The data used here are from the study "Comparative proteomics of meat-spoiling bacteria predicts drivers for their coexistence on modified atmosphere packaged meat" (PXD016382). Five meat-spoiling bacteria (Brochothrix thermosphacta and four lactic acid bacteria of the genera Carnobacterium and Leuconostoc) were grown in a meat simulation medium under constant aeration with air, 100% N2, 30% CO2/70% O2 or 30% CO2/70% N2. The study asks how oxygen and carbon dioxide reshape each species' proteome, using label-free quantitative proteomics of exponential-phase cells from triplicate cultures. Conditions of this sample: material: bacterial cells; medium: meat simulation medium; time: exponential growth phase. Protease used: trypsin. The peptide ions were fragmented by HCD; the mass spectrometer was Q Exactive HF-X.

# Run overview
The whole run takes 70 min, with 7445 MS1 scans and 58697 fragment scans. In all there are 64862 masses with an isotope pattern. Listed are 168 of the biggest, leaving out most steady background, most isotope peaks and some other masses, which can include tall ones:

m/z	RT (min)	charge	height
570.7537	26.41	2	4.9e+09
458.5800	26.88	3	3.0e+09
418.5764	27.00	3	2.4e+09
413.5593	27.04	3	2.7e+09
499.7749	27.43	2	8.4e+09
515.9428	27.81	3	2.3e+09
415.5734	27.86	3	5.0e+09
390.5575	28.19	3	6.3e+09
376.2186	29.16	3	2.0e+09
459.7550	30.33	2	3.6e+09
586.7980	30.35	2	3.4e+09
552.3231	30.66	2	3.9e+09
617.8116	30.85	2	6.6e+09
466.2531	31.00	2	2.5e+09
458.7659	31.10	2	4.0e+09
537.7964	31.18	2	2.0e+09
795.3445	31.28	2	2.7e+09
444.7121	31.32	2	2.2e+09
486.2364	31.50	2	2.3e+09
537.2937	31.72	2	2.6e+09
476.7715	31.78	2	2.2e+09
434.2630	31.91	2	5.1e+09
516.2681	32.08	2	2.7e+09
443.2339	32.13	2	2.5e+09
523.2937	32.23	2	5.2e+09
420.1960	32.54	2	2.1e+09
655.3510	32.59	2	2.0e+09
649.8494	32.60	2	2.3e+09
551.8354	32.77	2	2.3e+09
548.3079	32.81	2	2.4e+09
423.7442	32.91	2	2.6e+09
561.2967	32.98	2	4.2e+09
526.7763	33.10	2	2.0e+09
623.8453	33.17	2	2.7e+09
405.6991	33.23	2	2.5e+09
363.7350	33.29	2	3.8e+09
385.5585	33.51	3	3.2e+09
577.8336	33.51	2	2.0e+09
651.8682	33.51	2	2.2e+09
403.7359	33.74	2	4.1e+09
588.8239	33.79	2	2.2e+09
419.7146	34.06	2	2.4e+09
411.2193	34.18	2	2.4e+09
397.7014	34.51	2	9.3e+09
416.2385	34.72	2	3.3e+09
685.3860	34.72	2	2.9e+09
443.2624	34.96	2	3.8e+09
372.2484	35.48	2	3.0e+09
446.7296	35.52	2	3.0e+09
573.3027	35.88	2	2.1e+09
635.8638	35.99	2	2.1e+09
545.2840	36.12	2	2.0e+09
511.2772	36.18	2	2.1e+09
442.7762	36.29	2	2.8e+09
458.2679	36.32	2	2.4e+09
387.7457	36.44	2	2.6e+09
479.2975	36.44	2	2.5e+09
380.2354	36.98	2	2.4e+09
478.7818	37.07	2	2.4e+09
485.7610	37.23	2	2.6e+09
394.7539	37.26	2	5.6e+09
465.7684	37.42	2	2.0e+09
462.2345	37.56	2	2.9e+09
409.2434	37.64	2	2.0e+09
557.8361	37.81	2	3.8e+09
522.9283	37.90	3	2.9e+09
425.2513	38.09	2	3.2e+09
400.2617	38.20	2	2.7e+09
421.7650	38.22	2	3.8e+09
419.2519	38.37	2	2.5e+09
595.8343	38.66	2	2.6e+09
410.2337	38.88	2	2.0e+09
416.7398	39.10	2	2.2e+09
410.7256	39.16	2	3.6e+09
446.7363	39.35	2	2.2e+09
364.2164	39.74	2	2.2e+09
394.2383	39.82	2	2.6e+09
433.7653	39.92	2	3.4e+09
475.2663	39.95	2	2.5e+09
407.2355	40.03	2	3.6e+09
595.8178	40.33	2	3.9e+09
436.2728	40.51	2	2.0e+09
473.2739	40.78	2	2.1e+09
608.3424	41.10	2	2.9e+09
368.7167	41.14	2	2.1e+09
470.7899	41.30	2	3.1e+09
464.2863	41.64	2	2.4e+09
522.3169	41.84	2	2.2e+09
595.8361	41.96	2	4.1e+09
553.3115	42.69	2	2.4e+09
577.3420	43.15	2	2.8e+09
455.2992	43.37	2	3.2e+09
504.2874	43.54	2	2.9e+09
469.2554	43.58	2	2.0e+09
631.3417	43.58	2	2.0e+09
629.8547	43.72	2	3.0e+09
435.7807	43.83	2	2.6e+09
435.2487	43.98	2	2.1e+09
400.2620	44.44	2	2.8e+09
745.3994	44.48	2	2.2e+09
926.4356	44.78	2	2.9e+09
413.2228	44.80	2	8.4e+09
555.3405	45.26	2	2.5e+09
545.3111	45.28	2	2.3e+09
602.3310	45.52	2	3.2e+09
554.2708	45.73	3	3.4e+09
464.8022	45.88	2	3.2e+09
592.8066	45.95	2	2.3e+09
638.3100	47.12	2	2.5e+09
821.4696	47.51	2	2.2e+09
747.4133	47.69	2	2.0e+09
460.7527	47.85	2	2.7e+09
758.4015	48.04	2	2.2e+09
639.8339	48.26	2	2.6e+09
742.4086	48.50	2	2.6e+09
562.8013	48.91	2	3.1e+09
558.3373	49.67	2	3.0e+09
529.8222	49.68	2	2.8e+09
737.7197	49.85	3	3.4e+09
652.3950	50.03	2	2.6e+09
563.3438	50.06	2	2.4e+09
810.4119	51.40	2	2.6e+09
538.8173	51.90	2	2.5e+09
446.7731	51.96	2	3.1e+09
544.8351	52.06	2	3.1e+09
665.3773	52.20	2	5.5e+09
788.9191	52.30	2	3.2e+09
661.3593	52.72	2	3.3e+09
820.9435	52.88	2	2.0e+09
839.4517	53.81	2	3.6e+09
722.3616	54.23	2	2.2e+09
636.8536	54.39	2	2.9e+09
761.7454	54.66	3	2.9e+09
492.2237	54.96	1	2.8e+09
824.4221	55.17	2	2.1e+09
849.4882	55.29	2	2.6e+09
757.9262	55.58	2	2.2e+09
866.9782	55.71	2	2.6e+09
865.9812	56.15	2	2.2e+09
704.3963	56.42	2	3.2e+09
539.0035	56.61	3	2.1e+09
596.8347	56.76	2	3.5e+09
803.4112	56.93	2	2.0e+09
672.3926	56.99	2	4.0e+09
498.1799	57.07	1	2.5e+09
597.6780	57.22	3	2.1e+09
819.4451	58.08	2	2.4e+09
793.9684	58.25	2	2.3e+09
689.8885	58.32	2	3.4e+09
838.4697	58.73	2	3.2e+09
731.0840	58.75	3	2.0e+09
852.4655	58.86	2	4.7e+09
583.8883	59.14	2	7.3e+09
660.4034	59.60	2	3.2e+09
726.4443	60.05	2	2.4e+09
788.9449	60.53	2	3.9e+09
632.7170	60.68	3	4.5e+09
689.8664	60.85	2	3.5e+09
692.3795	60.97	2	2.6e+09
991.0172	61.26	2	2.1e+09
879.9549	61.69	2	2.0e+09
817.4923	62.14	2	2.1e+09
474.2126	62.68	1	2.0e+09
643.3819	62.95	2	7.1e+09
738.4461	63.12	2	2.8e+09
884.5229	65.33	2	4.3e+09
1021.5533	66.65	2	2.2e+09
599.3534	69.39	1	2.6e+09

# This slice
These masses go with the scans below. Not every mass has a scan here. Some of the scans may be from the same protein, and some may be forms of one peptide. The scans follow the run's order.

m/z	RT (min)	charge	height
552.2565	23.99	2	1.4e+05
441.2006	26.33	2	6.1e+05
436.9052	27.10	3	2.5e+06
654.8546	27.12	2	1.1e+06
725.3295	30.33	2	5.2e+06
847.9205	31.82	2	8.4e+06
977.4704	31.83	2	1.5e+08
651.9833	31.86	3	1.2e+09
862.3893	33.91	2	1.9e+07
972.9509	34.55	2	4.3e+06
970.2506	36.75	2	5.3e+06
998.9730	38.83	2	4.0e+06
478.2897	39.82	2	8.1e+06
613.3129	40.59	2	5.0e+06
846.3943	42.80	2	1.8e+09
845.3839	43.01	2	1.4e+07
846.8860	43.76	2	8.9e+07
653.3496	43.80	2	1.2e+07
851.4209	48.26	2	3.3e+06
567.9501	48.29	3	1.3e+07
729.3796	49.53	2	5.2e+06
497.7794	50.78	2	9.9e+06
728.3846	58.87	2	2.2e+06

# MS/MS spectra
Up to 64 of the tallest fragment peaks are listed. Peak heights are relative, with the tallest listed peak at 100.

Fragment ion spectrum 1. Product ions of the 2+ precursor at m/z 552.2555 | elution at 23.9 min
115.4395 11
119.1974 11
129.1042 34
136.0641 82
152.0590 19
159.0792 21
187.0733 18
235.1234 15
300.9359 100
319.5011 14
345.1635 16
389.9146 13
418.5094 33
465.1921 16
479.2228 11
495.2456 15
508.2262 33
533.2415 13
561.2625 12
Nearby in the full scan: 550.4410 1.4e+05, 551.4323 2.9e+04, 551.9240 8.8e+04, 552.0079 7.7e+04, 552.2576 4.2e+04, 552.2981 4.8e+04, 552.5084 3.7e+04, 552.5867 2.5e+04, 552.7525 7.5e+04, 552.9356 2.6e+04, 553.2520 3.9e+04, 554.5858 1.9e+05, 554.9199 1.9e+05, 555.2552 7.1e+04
First choice: no peptide assigned

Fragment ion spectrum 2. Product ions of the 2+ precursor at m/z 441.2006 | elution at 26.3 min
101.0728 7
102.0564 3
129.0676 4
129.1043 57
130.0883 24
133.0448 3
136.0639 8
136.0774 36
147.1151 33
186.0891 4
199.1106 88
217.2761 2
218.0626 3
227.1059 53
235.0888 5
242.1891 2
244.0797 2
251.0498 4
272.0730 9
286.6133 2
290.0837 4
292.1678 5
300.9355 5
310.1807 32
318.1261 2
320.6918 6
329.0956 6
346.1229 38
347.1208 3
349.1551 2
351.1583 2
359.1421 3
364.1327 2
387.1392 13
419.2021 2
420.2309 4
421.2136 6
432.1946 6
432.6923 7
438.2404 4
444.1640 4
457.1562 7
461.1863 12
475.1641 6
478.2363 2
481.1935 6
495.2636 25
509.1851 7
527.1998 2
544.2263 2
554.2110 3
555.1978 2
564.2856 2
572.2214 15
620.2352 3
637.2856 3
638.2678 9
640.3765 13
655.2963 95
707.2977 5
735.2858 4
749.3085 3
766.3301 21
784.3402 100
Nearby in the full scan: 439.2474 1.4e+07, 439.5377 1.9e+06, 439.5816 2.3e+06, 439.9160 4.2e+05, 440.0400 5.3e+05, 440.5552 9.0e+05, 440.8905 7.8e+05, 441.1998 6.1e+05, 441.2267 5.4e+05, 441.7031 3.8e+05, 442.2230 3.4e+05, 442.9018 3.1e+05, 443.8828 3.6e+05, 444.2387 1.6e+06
First choice: PEC[+57.0215]GQYK (99%)
Source protein: Large ribosomal subunit protein bL32 (rpmF, A0A1D2KPS4)
Fragment annotation: 101.0728: Imm-Q, 102.0564: Imm-E, 129.1043: y1-H2O, 130.0883: y1-NH3, 133.0448: Imm-C(cam), 136.0774: Imm-Y, 147.1151: y1, 186.0891: int(GQ), 199.1106: a2, 218.0626: int(C[+57.0215]G), 227.1059: b2, 272.0730: int(EC[+57.0215]-H2O), 290.0837: int(EC[+57.0215]), 292.1678: y2-H2O, 310.1807: y2, 346.1229: int(C[+57.0215]GQ), 349.1551: int(GQY), 359.1421: a3, 387.1392: b3, 420.2309: y3-H2O, 421.2136: y3-NH3, 432.1946: precursor-H2O^2, 432.6923: precursor-NH3^2, 438.2404: y3, 444.1640: b4, 475.1641: int(EC[+57.0215]GQ), 478.2363: y4-NH3, 495.2636: y4, 509.1851: int(C[+57.0215]GQY), 544.2263: a5, 554.2110: b5-H2O, 555.1978: b5-NH3, 572.2214: b5, 638.2678: y5-NH3, 655.2963: y5, 735.2858: b6, 766.3301: y6-H2O, 784.3402: y6

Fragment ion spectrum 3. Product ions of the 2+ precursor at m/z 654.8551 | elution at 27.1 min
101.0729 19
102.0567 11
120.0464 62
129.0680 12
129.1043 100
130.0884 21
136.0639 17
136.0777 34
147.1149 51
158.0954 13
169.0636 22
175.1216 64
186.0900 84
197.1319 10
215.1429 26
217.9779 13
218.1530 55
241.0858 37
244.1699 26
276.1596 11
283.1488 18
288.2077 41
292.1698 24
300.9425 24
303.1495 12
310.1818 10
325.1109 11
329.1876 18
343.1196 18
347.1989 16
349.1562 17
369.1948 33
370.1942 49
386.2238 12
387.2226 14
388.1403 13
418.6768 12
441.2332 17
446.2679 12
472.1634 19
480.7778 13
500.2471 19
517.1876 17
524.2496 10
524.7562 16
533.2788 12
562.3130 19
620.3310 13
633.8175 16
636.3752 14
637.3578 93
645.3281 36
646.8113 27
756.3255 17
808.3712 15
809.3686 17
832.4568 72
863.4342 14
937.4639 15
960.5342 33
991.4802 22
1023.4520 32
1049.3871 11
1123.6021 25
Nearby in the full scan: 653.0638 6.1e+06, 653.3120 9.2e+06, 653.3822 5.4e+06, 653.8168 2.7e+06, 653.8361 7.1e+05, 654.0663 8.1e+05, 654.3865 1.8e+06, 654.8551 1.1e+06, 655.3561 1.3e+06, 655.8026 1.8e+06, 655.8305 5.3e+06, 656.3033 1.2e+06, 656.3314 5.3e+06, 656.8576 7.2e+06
First choice: GQYKGETVVEAK (99%)
Source protein: Large ribosomal subunit protein bL32 (rpmF, A0A1D2KPS4)
Fragment annotation: 101.0729: Imm-Q, 102.0567: Imm-E, 129.1043: y1-H2O, 130.0884: y1-NH3, 136.0777: Imm-Y, 147.1149: y1, 158.0954: a2, 169.0636: b2-NH3, 186.0900: b2, 218.1530: y2, 329.1876: y3-H2O, 347.1989: y3, 349.1562: b3, 446.2679: y4, 480.7778: y9^2, 562.3130: y10^2, 832.4568: y8, 863.4342: b8, 1123.6021: y10

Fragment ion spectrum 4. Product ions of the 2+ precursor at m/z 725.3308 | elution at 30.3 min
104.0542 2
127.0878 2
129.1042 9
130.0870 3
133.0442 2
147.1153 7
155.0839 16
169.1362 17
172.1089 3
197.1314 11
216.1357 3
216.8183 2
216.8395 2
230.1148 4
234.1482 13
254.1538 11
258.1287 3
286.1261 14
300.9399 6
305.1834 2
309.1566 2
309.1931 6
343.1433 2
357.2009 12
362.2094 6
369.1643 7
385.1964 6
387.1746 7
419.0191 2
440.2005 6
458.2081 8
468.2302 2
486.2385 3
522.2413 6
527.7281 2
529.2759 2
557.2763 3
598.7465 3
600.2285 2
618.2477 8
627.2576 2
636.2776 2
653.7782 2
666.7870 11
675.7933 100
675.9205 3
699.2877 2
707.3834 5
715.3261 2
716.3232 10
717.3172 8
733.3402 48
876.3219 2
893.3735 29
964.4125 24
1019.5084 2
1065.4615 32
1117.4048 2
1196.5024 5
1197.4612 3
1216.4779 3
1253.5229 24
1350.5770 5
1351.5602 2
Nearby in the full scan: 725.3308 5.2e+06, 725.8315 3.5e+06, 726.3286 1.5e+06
First choice: VPGMTAC[+57.0215]PNC[+57.0215]GASK (99%)
Source protein: Large ribosomal subunit protein bL32 (rpmF, A0A1D2KPS4)
Fragment annotation: 104.0542: Imm-M, 127.0878: int(PG-CO), 129.1042: y1-H2O, 130.0870: y1-NH3, 133.0442: Imm-C(cam), 147.1153: y1, 155.0839: int(PG), 169.1362: a2, 197.1314: b2, 216.1357: y2-H2O, 234.1482: y2, 254.1538: b3, 286.1261: int(PGM), 305.1834: y3, 357.2009: a4, 362.2094: y4, 385.1964: b4, 387.1746: int(PGMT), 468.2302: b5-H2O, 522.2413: y5, 618.2477: int(PGMTAC[+57.0215]), 666.7870: y13-H2O^2, 675.7933: y13^2, 715.3261: y7-H2O, 716.3232: precursor-H2O^2, 717.3172: b7, 733.3402: y7, 893.3735: y8, 964.4125: y9, 1065.4615: y10, 1196.5024: y11, 1253.5229: y12, 1350.5770: y13

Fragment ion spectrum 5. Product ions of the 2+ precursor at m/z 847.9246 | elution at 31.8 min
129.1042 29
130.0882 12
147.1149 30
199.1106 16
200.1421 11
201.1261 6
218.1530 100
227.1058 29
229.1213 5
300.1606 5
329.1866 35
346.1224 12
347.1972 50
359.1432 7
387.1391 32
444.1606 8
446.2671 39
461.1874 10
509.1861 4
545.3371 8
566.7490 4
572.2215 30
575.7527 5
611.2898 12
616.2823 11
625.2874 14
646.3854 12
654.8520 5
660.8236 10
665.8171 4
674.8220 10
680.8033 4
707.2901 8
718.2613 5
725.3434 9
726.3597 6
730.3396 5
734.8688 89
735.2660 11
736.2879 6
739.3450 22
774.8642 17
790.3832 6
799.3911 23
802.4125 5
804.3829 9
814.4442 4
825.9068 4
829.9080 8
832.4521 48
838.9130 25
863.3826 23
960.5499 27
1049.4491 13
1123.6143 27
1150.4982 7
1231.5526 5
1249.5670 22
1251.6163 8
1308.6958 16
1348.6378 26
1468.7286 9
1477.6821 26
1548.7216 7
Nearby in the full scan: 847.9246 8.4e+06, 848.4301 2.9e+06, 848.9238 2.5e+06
Against scan 3, the neutral mass is about 386.14 Da heavier. Recurring here: that scan's y1, y2, y3, y4, y8 and y10. Shifted by that mass: that scan's b2 to 572.2215 (b5 here), b8 to 1249.5670 (b11 here).
First choice: PEC[+57.0215]GQYKGETVVEAK (90%)
Source protein: Large ribosomal subunit protein bL32 (rpmF, A0A1D2KPS4)
Fragment annotation: 129.1042: y1-H2O, 130.0882: y1-NH3, 147.1149: y1, 199.1106: a2, 200.1421: y2-H2O, 201.1261: y2-NH3, 218.1530: y2, 227.1058: b2, 229.1213: int(VE), 300.1606: int(VEA), 329.1866: y3-H2O, 346.1224: int(C[+57.0215]GQ), 347.1972: y3, 359.1432: a3, 387.1391: b3, 444.1606: b4, 446.2671: y4, 509.1861: int(C[+57.0215]GQY), 545.3371: y5, 566.7490: b10-H2O^2, 572.2215: b5, 575.7527: b10^2, 616.2823: b11-H2O^2, 625.2874: b11^2, 646.3854: y6, 654.8520: y12^2, 665.8171: b12-H2O^2, 674.8220: b12^2, 718.2613: b6-NH3, 726.3597: y13-NH3^2, 730.3396: b13-H2O^2, 734.8688: y13^2, 739.3450: b13^2, 774.8642: b14^2, 790.3832: y14-H2O^2, 799.3911: y14^2, 814.4442: y8-H2O, 832.4521: y8, 838.9130: precursor-H2O^2, 863.3826: b7, 960.5499: y9, 1049.4491: b9, 1123.6143: y10, 1150.4982: b10, 1231.5526: b11-H2O, 1249.5670: b11, 1308.6958: y12, 1348.6378: b12, 1468.7286: y13, 1477.6821: b13, 1548.7216: b14

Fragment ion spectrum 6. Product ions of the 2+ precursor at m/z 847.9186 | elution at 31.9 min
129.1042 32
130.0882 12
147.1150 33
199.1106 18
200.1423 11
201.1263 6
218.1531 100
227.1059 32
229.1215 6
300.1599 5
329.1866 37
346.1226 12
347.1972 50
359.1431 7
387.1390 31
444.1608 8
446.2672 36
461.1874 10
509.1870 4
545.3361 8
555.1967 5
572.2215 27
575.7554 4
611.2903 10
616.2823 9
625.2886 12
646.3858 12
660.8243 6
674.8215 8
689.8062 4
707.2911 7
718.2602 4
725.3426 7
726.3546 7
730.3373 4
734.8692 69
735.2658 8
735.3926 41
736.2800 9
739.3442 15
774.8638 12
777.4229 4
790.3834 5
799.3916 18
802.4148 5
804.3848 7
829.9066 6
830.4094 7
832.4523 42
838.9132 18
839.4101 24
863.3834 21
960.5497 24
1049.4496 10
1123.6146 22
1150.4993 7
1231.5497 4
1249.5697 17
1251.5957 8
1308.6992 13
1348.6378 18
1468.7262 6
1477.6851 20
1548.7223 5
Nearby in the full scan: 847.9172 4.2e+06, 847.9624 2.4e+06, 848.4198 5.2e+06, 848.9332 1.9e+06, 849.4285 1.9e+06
The same precursor as scan 5 and at about the same time. The peaks in common include scan 5's y6, y8, y9, y10, y12, y13, y13^2 and y14^2.
First choice: PEC[+57.0215]GQYKGETVVEAK (99%)
Source protein: Large ribosomal subunit protein bL32 (rpmF, A0A1D2KPS4)
Fragment annotation: 129.1042: y1-H2O, 130.0882: y1-NH3, 147.1150: y1, 199.1106: a2, 200.1423: y2-H2O, 201.1263: y2-NH3, 218.1531: y2, 227.1059: b2, 229.1215: int(VE), 300.1599: int(VEA), 329.1866: y3-H2O, 346.1226: int(C[+57.0215]GQ), 347.1972: y3, 359.1431: a3, 387.1390: b3, 444.1608: b4, 446.2672: y4, 509.1870: int(C[+57.0215]GQY), 545.3361: y5, 555.1967: b5-NH3, 572.2215: b5, 575.7554: b10^2, 616.2823: b11-H2O^2, 625.2886: b11^2, 646.3858: y6, 674.8215: b12^2, 718.2602: b6-NH3, 726.3546: y13-NH3^2, 730.3373: b13-H2O^2, 734.8692: y13^2, 739.3442: b13^2, 774.8638: b14^2, 790.3834: y14-H2O^2, 799.3916: y14^2, 832.4523: y8, 838.9132: precursor-H2O^2, 839.4101: precursor-NH3^2, 863.3834: b7, 960.5497: y9, 1049.4496: b9, 1123.6146: y10, 1150.4993: b10, 1231.5497: b11-H2O, 1249.5697: b11, 1308.6992: y12, 1348.6378: b12, 1468.7262: y13, 1477.6851: b13, 1548.7223: b14

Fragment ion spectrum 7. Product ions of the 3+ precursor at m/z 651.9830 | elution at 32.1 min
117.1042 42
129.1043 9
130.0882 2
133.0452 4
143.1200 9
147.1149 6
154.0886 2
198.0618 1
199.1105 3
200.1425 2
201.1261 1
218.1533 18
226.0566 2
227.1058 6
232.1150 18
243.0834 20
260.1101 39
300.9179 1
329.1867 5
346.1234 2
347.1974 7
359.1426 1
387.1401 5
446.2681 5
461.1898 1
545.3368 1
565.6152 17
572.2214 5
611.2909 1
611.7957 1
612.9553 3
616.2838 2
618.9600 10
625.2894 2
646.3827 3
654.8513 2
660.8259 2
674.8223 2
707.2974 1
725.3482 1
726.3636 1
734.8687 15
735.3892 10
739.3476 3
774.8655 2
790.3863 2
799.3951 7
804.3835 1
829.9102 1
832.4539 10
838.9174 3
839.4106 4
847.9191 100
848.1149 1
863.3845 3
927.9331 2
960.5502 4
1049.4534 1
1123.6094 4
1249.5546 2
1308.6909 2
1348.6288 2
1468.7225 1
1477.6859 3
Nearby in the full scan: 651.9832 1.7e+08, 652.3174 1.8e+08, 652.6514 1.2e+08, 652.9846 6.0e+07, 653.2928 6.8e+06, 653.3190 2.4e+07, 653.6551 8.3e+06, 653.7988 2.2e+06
Relative to scan 5, the neutral mass is about 259.09 Da heavier. Recurring here: that scan's y8, y9, y10, y12, y12^2, y13, y13^2 and y14^2. Shifted by that mass, divided by the ion's charge: scan 5's b12^2 to 804.3835 (b14^2 here).
First choice: VC[+57.0215]PEC[+57.0215]GQYKGETVVEAK (99%)
Source protein: Large ribosomal subunit protein bL32 (rpmF, A0A1D2KPS4)
Fragment annotation: 129.1043: y1-H2O, 130.0882: y1-NH3, 133.0452: Imm-C(cam), 147.1149: y1, 199.1105: int(PE-CO), 200.1425: y2-H2O, 201.1261: y2-NH3, 218.1533: y2, 227.1058: int(PE), 232.1150: a2, 260.1101: b2, 329.1867: y3-H2O, 346.1234: int(C[+57.0215]GQ), 347.1974: y3, 387.1401: int(C[+57.0215]PE), 446.2681: y4, 545.3368: y5, 565.6152: y15^3, 572.2214: int(PEC[+57.0215]GQ), 618.9600: y16^3, 646.3827: y6, 654.8513: y12^2, 726.3636: y13-NH3^2, 734.8687: y13^2, 790.3863: y14-H2O^2, 799.3951: y14^2, 804.3835: b14^2, 832.4539: y8, 838.9174: y15-H2O^2, 839.4106: y15-NH3^2, 847.9191: y15^2, 927.9331: y16^2, 960.5502: y9, 1123.6094: y10, 1308.6909: y12, 1468.7225: y13

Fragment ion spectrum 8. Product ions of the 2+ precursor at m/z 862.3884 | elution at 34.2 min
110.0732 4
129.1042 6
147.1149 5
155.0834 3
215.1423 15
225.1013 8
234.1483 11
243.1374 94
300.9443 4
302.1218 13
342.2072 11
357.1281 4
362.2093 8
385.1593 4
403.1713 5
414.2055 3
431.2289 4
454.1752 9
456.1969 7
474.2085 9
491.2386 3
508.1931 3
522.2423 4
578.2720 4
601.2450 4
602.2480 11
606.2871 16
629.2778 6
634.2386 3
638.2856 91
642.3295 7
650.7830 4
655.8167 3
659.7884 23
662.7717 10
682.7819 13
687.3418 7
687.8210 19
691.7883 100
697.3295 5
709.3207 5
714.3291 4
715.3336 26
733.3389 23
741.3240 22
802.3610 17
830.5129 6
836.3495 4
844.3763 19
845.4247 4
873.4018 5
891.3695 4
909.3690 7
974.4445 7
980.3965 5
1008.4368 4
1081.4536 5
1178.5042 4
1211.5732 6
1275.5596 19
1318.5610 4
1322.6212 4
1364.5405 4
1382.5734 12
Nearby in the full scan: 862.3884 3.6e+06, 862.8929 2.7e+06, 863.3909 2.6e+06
Against scan 4, this peptide measures about 274.12 Da heavier. Shared peaks include that scan's y1, y2, y4 and y5.
First choice: LEVPGM[+15.9949]TAC[+57.0215]P[+15.9949]NC[+57.0215]GASK (55%); alternatively LEVP[+15.9949]GM[+15.9949]TAC[+57.0215]PNC[+57.0215]GASK (10%); alternatively another sequence or form (35%)
Source protein: Large ribosomal subunit protein bL32 (rpmF, A0A1D2KPS4), if the peptide is right
Fragment annotation (first sequence): 129.1042: y1-H2O, 147.1149: y1, 155.0834: int(PG), 215.1423: a2, 234.1483: y2, 243.1374: b2, 302.1218: int(PGM[+15.9949]), 342.2072: b3, 362.2093: y4, 403.1713: int(PGM[+15.9949]T), 474.2085: int(PGM[+15.9949]TA), 522.2423: y5, 634.2386: int(PGM[+15.9949]TAC[+57.0215]), 659.7884: y13-CH4SO^2, 682.7819: y13-H2O^2, 691.7883: y13^2, 709.3207: y14-CH4SO^2, 741.3240: y14^2, 909.3690: y8, 1081.4536: y10, 1382.5734: y13

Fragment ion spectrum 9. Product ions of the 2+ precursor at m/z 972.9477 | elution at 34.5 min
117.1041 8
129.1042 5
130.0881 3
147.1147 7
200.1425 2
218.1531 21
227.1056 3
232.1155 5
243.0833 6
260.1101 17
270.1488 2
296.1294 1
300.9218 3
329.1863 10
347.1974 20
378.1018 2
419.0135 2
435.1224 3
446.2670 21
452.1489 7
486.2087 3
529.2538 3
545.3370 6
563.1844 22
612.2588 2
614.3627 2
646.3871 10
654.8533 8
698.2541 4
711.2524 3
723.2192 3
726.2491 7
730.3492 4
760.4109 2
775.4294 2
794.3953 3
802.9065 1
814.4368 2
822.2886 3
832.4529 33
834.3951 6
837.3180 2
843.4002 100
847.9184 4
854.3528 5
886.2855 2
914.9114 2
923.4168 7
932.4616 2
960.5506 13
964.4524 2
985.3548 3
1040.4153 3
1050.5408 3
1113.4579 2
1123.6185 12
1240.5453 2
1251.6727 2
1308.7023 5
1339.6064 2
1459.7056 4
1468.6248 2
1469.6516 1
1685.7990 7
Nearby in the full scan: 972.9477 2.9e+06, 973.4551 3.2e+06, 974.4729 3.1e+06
Compared with scan 7, the neutral mass is about 9.05 Da lighter. Shared peaks include that scan's y4, y5, y6, y8, y9, y10, y12 and y12^2. Shifted by that mass, divided by the ion's charge: that scan's y13 to 1459.7056, y13^2 to 730.3492, y15^2 to 843.4002, y16^2 to 923.4168.
First choice: VC[+57.0215]PEC[+47.9847]GQYKGETVVEAK (90%)
Source protein: Large ribosomal subunit protein bL32 (rpmF, A0A1D2KPS4)
Fragment annotation: 129.1042: y1-H2O, 130.0881: y1-NH3, 147.1147: y1, 200.1425: y2-H2O, 218.1531: y2, 227.1056: int(PE), 232.1155: a2, 260.1101: b2, 329.1863: y3-H2O, 347.1974: y3, 378.1018: int(PEC[+47.9847]), 435.1224: int(PEC[+47.9847]G), 446.2670: y4, 486.2087: b4, 545.3370: y5, 563.1844: int(PEC[+47.9847]GQ), 646.3871: y6, 654.8533: y12^2, 726.2491: int(PEC[+47.9847]GQY), 730.3492: y13^2, 775.4294: y7, 814.4368: y8-H2O, 822.2886: b7, 832.4529: y8, 834.3951: y15-H2O^2, 843.4002: y15^2, 914.9114: y16-NH3^2, 923.4168: y16^2, 960.5506: y9, 985.3548: b8, 1113.4579: b9, 1123.6185: y10, 1251.6727: y11, 1308.7023: y12, 1459.7056: y13, 1685.7990: y15

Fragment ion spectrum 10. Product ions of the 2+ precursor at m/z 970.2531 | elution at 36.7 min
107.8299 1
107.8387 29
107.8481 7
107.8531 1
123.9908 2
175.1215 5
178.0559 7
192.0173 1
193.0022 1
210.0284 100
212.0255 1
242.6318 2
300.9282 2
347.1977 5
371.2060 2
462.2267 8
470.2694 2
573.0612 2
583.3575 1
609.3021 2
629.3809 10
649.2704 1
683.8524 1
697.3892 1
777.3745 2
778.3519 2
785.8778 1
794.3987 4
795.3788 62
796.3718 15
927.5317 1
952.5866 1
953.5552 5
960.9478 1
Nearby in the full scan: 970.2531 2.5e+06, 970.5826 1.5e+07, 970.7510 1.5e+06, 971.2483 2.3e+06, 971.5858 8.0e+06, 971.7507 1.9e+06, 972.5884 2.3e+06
First choice: none found

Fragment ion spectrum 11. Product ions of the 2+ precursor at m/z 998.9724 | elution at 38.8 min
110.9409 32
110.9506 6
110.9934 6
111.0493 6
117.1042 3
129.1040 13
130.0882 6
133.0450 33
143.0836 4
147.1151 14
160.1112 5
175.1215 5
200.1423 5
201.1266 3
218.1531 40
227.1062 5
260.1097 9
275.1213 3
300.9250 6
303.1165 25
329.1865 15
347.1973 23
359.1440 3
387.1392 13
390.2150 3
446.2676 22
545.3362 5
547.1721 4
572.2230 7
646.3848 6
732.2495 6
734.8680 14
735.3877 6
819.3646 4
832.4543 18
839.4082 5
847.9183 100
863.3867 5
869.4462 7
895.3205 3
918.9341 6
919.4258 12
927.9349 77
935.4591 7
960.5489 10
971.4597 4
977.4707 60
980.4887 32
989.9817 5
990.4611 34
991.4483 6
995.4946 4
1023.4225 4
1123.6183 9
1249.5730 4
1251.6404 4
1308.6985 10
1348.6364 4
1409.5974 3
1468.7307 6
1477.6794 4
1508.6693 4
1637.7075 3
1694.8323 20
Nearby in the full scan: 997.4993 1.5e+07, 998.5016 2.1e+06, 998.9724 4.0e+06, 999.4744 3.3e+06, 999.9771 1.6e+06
Compared with scan 7, the neutral mass is about 43.00 Da heavier. Recurring here: scan 7's y8, y9, y10, y12, y13, y13^2, y15^2 and y16^2. Moved by the same mass: that scan's b2 to 303.1165.
First choice: [+43.0058]-VC[+57.0215]PEC[+57.0215]GQYKGETVVEAK (90%)
Source protein: Large ribosomal subunit protein bL32 (rpmF, A0A1D2KPS4)
Fragment annotation: 129.1040: y1-H2O, 130.0882: y1-NH3, 133.0450: Imm-C(cam), 143.0836: b1, 147.1151: y1, 200.1423: y2-H2O, 201.1266: y2-NH3, 218.1531: y2, 227.1062: int(PE), 275.1213: a2, 303.1165: b2, 329.1865: y3-H2O, 347.1973: y3, 387.1392: int(C[+57.0215]PE), 446.2676: y4, 545.3362: y5, 547.1721: int(C[+57.0215]PEC[+57.0215]), 572.2230: int(PEC[+57.0215]GQ), 646.3848: y6, 734.8680: y13^2, 832.4543: y8, 839.4082: y15-NH3^2, 847.9183: y15^2, 918.9341: y16-H2O^2, 919.4258: y16-NH3^2, 927.9349: y16^2, 960.5489: y9, 990.4611: precursor-NH3^2, 1123.6183: y10, 1308.6985: y12, 1468.7307: y13, 1694.8323: y15

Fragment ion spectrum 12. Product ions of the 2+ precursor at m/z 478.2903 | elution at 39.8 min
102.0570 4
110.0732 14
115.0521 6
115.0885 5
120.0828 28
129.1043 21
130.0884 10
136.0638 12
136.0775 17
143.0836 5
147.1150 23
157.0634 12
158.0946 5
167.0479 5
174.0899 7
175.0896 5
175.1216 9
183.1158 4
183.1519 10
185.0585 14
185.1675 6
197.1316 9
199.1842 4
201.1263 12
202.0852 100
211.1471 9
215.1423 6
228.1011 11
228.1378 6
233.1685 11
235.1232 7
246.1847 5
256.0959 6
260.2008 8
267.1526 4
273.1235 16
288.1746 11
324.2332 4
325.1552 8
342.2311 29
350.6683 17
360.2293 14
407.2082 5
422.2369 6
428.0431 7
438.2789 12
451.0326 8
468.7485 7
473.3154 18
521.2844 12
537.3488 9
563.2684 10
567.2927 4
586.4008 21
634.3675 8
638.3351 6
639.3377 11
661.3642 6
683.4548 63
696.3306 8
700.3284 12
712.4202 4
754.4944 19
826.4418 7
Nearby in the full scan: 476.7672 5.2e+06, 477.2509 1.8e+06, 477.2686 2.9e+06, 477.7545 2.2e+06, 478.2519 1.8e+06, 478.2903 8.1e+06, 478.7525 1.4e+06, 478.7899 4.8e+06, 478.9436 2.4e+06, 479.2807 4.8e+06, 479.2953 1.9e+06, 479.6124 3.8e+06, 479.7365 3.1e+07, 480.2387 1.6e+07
First choice: SNAPLLNVK (99%)
Source protein: TetR/AcrR family transcriptional regulator (lmrA, A0A1D2KN12)
Fragment annotation: 129.1043: y1-H2O, 130.0884: y1-NH3, 147.1150: y1, 174.0899: a2, 183.1519: int(PL-CO), 185.0585: b2-NH3, 202.0852: b2, 211.1471: int(PL), 228.1378: int(LN), 246.1847: y2, 256.0959: b3-NH3, 273.1235: b3, 324.2332: int(PLL), 342.2311: y6^2, 360.2293: y3, 438.2789: int(PLLN), 473.3154: y4, 537.3488: int(PLLNV), 586.4008: y5, 683.4548: y6, 754.4944: y7

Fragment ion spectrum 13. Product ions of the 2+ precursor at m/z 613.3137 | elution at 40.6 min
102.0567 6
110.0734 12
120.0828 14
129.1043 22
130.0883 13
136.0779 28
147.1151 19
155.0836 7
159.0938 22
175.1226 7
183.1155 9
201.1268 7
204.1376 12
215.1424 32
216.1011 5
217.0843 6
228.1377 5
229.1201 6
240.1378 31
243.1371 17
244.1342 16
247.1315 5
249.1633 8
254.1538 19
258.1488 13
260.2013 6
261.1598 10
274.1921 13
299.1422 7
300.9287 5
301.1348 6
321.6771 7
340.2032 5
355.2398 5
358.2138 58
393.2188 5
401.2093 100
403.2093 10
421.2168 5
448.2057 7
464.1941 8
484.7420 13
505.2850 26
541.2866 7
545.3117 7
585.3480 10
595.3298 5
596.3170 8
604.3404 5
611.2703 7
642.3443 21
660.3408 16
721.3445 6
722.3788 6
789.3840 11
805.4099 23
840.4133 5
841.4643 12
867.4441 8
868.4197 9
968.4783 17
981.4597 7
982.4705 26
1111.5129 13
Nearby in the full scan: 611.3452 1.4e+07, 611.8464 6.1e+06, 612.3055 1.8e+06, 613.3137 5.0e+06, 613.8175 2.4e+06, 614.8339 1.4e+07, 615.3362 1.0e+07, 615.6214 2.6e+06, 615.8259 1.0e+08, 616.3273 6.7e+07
First choice: GSLYYHFPGGK (99%)
Source protein: TetR/AcrR family transcriptional regulator (lmrA, A0A1D2KN12)
Fragment annotation: 110.0734: Imm-H, 120.0828: Imm-F, 129.1043: y1-H2O, 130.0883: y1-NH3, 136.0779: Imm-Y, 147.1151: y1, 204.1376: y2, 240.1378: b3-H2O, 244.1342: y3-NH3, 258.1488: b3, 261.1598: y3, 321.6771: y6^2, 340.2032: y4-H2O, 358.2138: y4, 393.2188: a4, 403.2093: y7^2, 421.2168: b4, 448.2057: int(YHF), 484.7420: y8^2, 505.2850: y5, 541.2866: y9^2, 611.2703: int(YYHF), 642.3443: y6, 721.3445: b6, 805.4099: y7, 840.4133: a7, 868.4197: b7, 968.4783: y8

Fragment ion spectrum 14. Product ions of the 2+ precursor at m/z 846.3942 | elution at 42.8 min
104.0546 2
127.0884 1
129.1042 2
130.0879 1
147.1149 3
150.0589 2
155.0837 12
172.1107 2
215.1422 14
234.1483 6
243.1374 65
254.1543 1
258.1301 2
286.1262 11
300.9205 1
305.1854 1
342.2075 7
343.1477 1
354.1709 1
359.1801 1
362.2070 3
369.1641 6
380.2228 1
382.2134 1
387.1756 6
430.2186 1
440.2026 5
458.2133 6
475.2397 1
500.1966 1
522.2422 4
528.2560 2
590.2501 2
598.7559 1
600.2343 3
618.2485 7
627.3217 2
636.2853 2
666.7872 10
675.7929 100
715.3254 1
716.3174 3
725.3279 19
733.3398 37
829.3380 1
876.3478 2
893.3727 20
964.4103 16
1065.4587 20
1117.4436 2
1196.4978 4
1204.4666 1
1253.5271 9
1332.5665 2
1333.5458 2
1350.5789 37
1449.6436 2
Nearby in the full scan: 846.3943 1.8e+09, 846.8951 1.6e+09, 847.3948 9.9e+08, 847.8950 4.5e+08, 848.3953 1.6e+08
Relative to scan 4, the neutral mass is about 242.13 Da heavier. Shared peaks include that scan's y7, y8, y9, y10, y11, y12, y13 and y13^2. Moved by the same mass: scan 4's b4 to 627.3217 (b6 here).
First choice: LEVPGMTAC[+57.0215]PNC[+57.0215]GASK (99%)
Source protein: Large ribosomal subunit protein bL32 (rpmF, A0A1D2KPS4)
Fragment annotation: 104.0546: Imm-M, 127.0884: int(PG-CO), 129.1042: y1-H2O, 130.0879: y1-NH3, 147.1149: y1, 155.0837: int(PG), 215.1422: a2, 234.1483: y2, 243.1374: b2, 254.1543: int(VPG), 286.1262: int(PGM), 305.1854: y3, 342.2075: b3, 362.2070: y4, 387.1756: int(PGMT), 458.2133: int(PGMTA), 500.1966: int(PNC[+57.0215]GA), 522.2422: y5, 598.7559: y11^2, 618.2485: int(PGMTAC[+57.0215]), 627.3217: b6, 636.2853: y6, 666.7872: y13-H2O^2, 675.7929: y13^2, 715.3254: y7-H2O, 716.3174: y7-NH3, 725.3279: y14^2, 733.3398: y7, 876.3478: y8-NH3, 893.3727: y8, 964.4103: y9, 1065.4587: y10, 1196.4978: y11, 1253.5271: y12, 1332.5665: y13-H2O, 1333.5458: y13-NH3, 1350.5789: y13, 1449.6436: y14

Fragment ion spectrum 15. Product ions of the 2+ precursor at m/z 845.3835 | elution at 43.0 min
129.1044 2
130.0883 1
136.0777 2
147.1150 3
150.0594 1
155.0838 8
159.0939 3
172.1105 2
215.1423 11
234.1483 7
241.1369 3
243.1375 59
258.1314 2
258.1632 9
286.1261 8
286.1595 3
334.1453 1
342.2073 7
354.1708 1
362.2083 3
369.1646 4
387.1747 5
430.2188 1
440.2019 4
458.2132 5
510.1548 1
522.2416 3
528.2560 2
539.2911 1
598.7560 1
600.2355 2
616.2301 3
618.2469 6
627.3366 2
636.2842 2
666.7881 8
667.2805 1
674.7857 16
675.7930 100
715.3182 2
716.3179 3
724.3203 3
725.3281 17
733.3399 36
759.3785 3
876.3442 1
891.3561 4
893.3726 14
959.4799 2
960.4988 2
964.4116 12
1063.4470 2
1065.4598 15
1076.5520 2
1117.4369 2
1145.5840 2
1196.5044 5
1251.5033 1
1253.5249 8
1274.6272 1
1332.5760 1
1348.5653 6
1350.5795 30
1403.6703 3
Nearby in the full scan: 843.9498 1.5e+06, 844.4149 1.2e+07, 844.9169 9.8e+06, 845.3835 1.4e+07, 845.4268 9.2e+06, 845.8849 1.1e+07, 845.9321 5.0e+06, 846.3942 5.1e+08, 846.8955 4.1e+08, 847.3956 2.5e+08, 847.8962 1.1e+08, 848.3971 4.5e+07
First choice: LEVPGM[+15.9949]T[-18.0106]AC[+57.0215]PNC[+57.0215]GASK (25%); alternatively another sequence or form (75%)
Source protein: Large ribosomal subunit protein bL32 (rpmF, A0A1D2KPS4), if the peptide is right
Fragment annotation: 129.1044: y1-H2O, 130.0883: y1-NH3, 147.1150: y1, 215.1423: a2, 234.1483: y2, 243.1375: b2, 342.2073: b3, 362.2083: y4, 522.2416: y5, 616.2301: int(PGM[+15.9949]T[-18.0106]AC[+57.0215]), 636.2842: y6, 674.7857: y13^2, 716.3179: y7-NH3, 724.3203: y14^2, 733.3399: y7, 876.3442: y8-NH3, 893.3726: y8, 964.4116: y9, 1251.5033: y12, 1348.5653: y13

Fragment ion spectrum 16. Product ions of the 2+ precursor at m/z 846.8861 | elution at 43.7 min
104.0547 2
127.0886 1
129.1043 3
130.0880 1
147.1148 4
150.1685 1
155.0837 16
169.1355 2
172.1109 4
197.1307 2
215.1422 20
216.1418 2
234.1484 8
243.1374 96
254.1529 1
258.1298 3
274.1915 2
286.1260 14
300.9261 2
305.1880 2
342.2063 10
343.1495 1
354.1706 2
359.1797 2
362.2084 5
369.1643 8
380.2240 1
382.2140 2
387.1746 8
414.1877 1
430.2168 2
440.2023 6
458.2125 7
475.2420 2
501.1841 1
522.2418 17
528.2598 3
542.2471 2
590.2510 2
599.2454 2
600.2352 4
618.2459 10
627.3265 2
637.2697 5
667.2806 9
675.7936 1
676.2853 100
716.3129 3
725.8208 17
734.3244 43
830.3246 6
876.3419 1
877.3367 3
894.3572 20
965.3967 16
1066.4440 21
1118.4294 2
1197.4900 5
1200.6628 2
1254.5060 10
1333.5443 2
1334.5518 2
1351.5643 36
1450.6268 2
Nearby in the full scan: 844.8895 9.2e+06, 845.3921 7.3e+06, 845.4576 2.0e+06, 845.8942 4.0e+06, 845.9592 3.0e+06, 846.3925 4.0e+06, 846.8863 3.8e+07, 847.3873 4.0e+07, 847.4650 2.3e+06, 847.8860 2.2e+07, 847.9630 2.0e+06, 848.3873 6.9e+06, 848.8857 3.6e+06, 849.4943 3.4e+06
Against scan 14, the neutral mass is about 0.98 Da heavier. Recurring here: that scan's b2, b3, b6, y1, y2, y3, y4 and y5. Shifted by that mass: that scan's y6 to 637.2697, y7 to 734.3244, y8 to 894.3572, y9 to 965.3967, y10 to 1066.4440.
First choice: LEVPGMTAC[+57.0215]PN[+0.9840]C[+57.0215]GASK (99%)
Source protein: Large ribosomal subunit protein bL32 (rpmF, A0A1D2KPS4)
Fragment annotation: 104.0547: Imm-M, 127.0886: int(PG-CO), 129.1043: y1-H2O, 130.0880: y1-NH3, 147.1148: y1, 155.0837: int(PG), 169.1355: int(VP-CO), 197.1307: int(VP), 215.1422: a2, 234.1484: y2, 243.1374: b2, 254.1529: int(VPG), 286.1260: int(PGM), 305.1880: y3, 342.2063: b3, 362.2084: y4, 387.1746: int(PGMT), 458.2125: int(PGMTA), 501.1841: int(PN[+0.9840]C[+57.0215]GA), 522.2418: y5, 599.2454: y11^2, 618.2459: int(PGMTAC[+57.0215]), 627.3265: b6, 637.2697: y6, 667.2806: y13-H2O^2, 676.2853: y13^2, 716.3129: y7-H2O, 725.8208: y14^2, 734.3244: y7, 876.3419: y8-H2O, 877.3367: y8-NH3, 894.3572: y8, 965.3967: y9, 1066.4440: y10, 1197.4900: y11, 1254.5060: y12, 1333.5443: y13-H2O, 1334.5518: y13-H2O M+1, 1351.5643: y13, 1450.6268: y14

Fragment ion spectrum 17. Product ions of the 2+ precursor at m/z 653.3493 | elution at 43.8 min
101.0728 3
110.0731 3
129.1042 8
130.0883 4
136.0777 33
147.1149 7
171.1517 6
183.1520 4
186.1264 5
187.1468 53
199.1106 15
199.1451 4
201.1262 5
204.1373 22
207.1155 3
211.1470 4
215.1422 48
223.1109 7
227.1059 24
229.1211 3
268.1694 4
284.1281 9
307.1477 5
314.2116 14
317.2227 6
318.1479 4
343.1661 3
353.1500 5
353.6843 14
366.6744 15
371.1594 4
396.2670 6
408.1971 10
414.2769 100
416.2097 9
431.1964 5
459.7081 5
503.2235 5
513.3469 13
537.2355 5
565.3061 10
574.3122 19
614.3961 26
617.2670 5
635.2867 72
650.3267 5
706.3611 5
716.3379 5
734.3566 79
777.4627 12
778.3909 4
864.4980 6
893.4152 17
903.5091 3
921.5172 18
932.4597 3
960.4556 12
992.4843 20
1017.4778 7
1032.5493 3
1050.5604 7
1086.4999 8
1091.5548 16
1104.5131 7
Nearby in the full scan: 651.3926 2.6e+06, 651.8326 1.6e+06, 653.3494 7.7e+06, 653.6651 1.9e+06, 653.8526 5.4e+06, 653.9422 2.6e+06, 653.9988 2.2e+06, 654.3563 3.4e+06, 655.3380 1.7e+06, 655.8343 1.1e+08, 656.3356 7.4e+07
First choice: TLVVDQLETC[+57.0215]K (99%)
Source protein: LysR family transcriptional regulator (ccpC, A0A1D2JZU7)
Fragment annotation: 101.0728: Imm-Q, 129.1042: y1-H2O, 130.0883: y1-NH3, 147.1149: y1, 187.1468: a2, 215.1422: b2, 307.1477: y2, 314.2116: b3, 343.1661: int(VDQ), 408.1971: y3, 537.2355: y4, 650.3267: y5, 778.3909: y6, 893.4152: y7, 992.4843: y8, 1091.5548: y9

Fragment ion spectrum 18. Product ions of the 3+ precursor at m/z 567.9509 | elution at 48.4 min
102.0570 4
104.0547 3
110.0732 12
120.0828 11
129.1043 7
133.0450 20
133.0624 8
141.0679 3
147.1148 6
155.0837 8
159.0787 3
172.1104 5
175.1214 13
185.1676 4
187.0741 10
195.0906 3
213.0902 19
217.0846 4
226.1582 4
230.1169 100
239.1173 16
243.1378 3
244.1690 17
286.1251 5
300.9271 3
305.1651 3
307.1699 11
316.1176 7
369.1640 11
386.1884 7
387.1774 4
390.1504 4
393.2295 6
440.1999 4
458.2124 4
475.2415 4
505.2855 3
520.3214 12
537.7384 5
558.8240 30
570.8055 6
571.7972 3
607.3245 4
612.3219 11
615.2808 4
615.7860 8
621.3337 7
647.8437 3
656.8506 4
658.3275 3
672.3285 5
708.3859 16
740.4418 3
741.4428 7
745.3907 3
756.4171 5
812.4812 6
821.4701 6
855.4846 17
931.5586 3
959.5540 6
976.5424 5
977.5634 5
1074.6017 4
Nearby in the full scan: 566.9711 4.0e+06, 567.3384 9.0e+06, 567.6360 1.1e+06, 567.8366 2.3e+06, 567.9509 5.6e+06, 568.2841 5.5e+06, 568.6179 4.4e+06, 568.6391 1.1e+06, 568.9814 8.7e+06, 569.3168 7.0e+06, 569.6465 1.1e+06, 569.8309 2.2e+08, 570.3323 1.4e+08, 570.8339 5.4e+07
First choice: THFKLEVPGMTAC[+57.0215]PN (99%)
Source protein: Large ribosomal subunit protein bL32 (rpmF, A0A1D2KPS4)
Fragment annotation: 102.0570: Imm-E, 104.0547: Imm-M, 110.0732: Imm-H, 120.0828: Imm-F, 133.0450: Imm-C(cam), 133.0624: y1, 155.0837: int(PG), 213.0902: y2-NH3, 230.1169: y2, 239.1173: b2, 243.1378: int(LE), 286.1251: int(PGM), 386.1884: b3, 387.1774: int(PGMT), 390.1504: y3, 458.2124: int(PGMTA), 505.2855: b9^2, 570.8055: b10^2, 612.3219: b11-H2O^2, 621.3337: b11^2, 647.8437: b12-H2O^2, 656.8506: b12^2, 756.4171: b6, 855.4846: b7

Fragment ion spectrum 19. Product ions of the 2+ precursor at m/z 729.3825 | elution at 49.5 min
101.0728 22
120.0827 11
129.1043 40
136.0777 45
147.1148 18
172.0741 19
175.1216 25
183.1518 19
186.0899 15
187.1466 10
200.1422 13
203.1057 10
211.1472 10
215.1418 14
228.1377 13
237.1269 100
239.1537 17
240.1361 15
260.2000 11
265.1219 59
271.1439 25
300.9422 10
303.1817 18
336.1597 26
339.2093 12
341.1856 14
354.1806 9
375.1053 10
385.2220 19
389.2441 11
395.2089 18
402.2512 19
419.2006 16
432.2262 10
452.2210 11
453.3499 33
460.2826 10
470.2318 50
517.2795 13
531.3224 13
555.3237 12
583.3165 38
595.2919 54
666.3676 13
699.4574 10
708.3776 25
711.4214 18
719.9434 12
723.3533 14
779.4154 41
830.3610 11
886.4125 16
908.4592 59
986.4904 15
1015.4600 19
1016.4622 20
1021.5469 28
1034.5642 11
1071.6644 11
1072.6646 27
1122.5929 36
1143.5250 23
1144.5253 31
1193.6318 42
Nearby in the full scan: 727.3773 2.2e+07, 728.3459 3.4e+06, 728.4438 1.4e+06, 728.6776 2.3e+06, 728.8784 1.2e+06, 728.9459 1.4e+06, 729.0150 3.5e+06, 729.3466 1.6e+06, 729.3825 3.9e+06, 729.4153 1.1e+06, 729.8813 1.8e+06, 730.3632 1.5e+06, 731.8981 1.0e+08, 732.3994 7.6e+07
First choice: TYATLEAIYEQR (90%)
Source protein: TetR/AcrR family transcriptional regulator (lmrA, A0A1D2KN12)
Fragment annotation: 101.0728: Imm-Q, 136.0777: Imm-Y, 175.1216: y1, 187.1466: int(TL-CO), 215.1418: int(TL), 237.1269: a2, 265.1219: b2, 303.1817: y2, 336.1597: b3, 419.2006: b4-H2O, 432.2262: y3, 595.2919: y4, 708.3776: y5, 779.4154: y6, 908.4592: y7, 1021.5469: y8, 1122.5929: y9, 1193.6318: y10

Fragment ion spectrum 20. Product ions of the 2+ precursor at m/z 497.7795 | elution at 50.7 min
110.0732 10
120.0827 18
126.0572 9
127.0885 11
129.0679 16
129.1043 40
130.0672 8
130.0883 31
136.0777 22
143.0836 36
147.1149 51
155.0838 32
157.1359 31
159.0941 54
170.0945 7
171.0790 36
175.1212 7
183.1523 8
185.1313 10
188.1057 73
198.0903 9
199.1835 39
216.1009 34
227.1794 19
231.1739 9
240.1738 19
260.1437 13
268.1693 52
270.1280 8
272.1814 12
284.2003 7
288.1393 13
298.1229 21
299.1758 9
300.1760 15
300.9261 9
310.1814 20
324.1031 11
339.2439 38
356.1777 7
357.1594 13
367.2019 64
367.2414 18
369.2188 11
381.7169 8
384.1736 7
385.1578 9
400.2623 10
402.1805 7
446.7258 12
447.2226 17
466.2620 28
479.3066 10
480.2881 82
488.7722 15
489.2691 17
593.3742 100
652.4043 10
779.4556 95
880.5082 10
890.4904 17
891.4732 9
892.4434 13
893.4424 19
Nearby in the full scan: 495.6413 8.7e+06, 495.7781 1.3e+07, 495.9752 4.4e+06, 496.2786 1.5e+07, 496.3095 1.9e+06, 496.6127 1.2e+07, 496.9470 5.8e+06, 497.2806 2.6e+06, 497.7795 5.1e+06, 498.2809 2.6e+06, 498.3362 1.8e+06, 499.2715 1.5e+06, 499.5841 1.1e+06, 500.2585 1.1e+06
First choice: NTWLLGYK (99%)
Source protein: LysR family transcriptional regulator (ccpC, A0A1D2JZU7)
Fragment annotation: 129.1043: y1-H2O, 130.0883: y1-NH3, 136.0777: Imm-Y, 147.1149: y1, 159.0941: Imm-W, 188.1057: a2, 198.0903: b2-H2O, 199.1835: int(LL-CO), 216.1009: b2, 227.1794: int(LL), 260.1437: int(TW-CO), 270.1280: int(TW-H2O), 272.1814: int(WL-CO), 284.2003: int(LLG), 288.1393: int(TW), 300.1760: int(WL), 310.1814: y2, 367.2019: y3, 381.7169: y6-NH3^2, 384.1736: b3-H2O, 385.1578: b3-NH3, 402.1805: b3, 480.2881: y4, 488.7722: precursor-H2O^2, 489.2691: precursor-NH3^2, 593.3742: y5, 779.4556: y6, 880.5082: y7

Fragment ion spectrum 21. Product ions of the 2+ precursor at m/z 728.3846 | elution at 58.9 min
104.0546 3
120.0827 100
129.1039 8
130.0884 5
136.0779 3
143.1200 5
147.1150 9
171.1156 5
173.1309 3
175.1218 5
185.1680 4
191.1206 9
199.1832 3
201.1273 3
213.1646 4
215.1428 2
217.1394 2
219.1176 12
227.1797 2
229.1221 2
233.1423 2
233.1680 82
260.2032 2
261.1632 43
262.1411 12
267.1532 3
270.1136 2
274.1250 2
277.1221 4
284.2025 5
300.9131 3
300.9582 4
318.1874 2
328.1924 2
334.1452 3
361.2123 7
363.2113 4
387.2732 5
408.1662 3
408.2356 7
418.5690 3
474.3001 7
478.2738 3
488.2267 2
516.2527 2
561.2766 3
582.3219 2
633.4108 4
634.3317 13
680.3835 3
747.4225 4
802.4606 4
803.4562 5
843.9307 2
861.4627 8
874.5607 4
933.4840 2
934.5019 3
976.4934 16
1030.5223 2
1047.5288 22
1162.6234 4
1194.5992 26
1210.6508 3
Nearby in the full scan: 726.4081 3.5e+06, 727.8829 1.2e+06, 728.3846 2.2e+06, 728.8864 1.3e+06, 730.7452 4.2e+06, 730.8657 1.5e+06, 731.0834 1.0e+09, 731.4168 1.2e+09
First choice: FLFADNLC[+57.0215]LVDK picked at isotope +1 (99%)
Source protein: LysR family transcriptional regulator (ccpC, A0A1D2JZU7)
Fragment annotation: 120.0827: Imm-F, 129.1039: y1-H2O, 130.0884: y1-NH3, 147.1150: y1, 185.1680: int(LV-CO), 191.1206: int(FA-CO), 213.1646: int(LV), 219.1176: int(FA), 233.1680: a2, 261.1632: b2, 262.1411: y2, 274.1250: int(LC[+57.0215]), 328.1924: int(LVD), 334.1452: int(FAD), 361.2123: y3, 408.2356: b3, 474.3001: y4, 488.2267: int(C[+57.0215]LVD), 634.3317: y5, 747.4225: y6, 861.4627: y7, 976.4934: y8, 1047.5288: y9, 1194.5992: y10

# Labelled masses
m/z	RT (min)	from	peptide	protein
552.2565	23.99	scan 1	not assigned	-
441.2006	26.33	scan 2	PEC[+57.0215]GQYK	rpmF
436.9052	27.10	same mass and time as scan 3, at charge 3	GQYKGETVVEAK	rpmF
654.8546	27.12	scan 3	GQYKGETVVEAK	rpmF
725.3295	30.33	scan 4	VPGMTAC[+57.0215]PNC[+57.0215]GASK	rpmF
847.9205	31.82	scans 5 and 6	PEC[+57.0215]GQYKGETVVEAK	rpmF
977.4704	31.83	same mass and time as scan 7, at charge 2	VC[+57.0215]PEC[+57.0215]GQYKGETVVEAK	rpmF
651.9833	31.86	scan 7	VC[+57.0215]PEC[+57.0215]GQYKGETVVEAK	rpmF
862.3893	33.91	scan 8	LEVPGM[+15.9949]TAC[+57.0215]P[+15.9949]NC[+57.0215]GASK (uncertain)	rpmF, if the peptide is right
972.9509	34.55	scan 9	VC[+57.0215]PEC[+47.9847]GQYKGETVVEAK	rpmF
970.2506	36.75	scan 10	not assigned	-
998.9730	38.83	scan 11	[+43.0058]-VC[+57.0215]PEC[+57.0215]GQYKGETVVEAK	rpmF
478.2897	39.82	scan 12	SNAPLLNVK	lmrA
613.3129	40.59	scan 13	GSLYYHFPGGK	lmrA
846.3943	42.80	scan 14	LEVPGMTAC[+57.0215]PNC[+57.0215]GASK	rpmF
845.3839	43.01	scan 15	LEVPGM[+15.9949]T[-18.0106]AC[+57.0215]PNC[+57.0215]GASK (only a guess)	rpmF, if the peptide is right
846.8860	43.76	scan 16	LEVPGMTAC[+57.0215]PN[+0.9840]C[+57.0215]GASK	rpmF
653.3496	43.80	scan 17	TLVVDQLETC[+57.0215]K	ccpC
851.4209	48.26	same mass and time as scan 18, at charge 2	THFKLEVPGMTAC[+57.0215]PN	rpmF
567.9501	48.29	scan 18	THFKLEVPGMTAC[+57.0215]PN	rpmF
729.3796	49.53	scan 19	TYATLEAIYEQR	lmrA
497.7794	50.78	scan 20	NTWLLGYK	ccpC
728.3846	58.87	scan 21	FLFADNLC[+57.0215]LVDK picked at isotope +1	ccpC

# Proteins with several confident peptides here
- Scans 2, 3, 4, 5, 6, 7, 9, 11, 14, 16 and 18: 7 peptides of Large ribosomal subunit protein bL32 (rpmF, A0A1D2KPS4). These scans cover residues 18-37 and 42-58 of its 59 residues. Scans 8 and 15 may belong here too.
- Scans 12, 13 and 19: 3 peptides of TetR/AcrR family transcriptional regulator (lmrA, A0A1D2KN12). These scans cover residues 42-52, 131-142 and 176-184 of its 195 residues.
- Scans 17, 20 and 21: 3 peptides of LysR family transcriptional regulator (ccpC, A0A1D2JZU7). These scans cover residues 158-169, 212-222 and 261-268 of its 296 residues.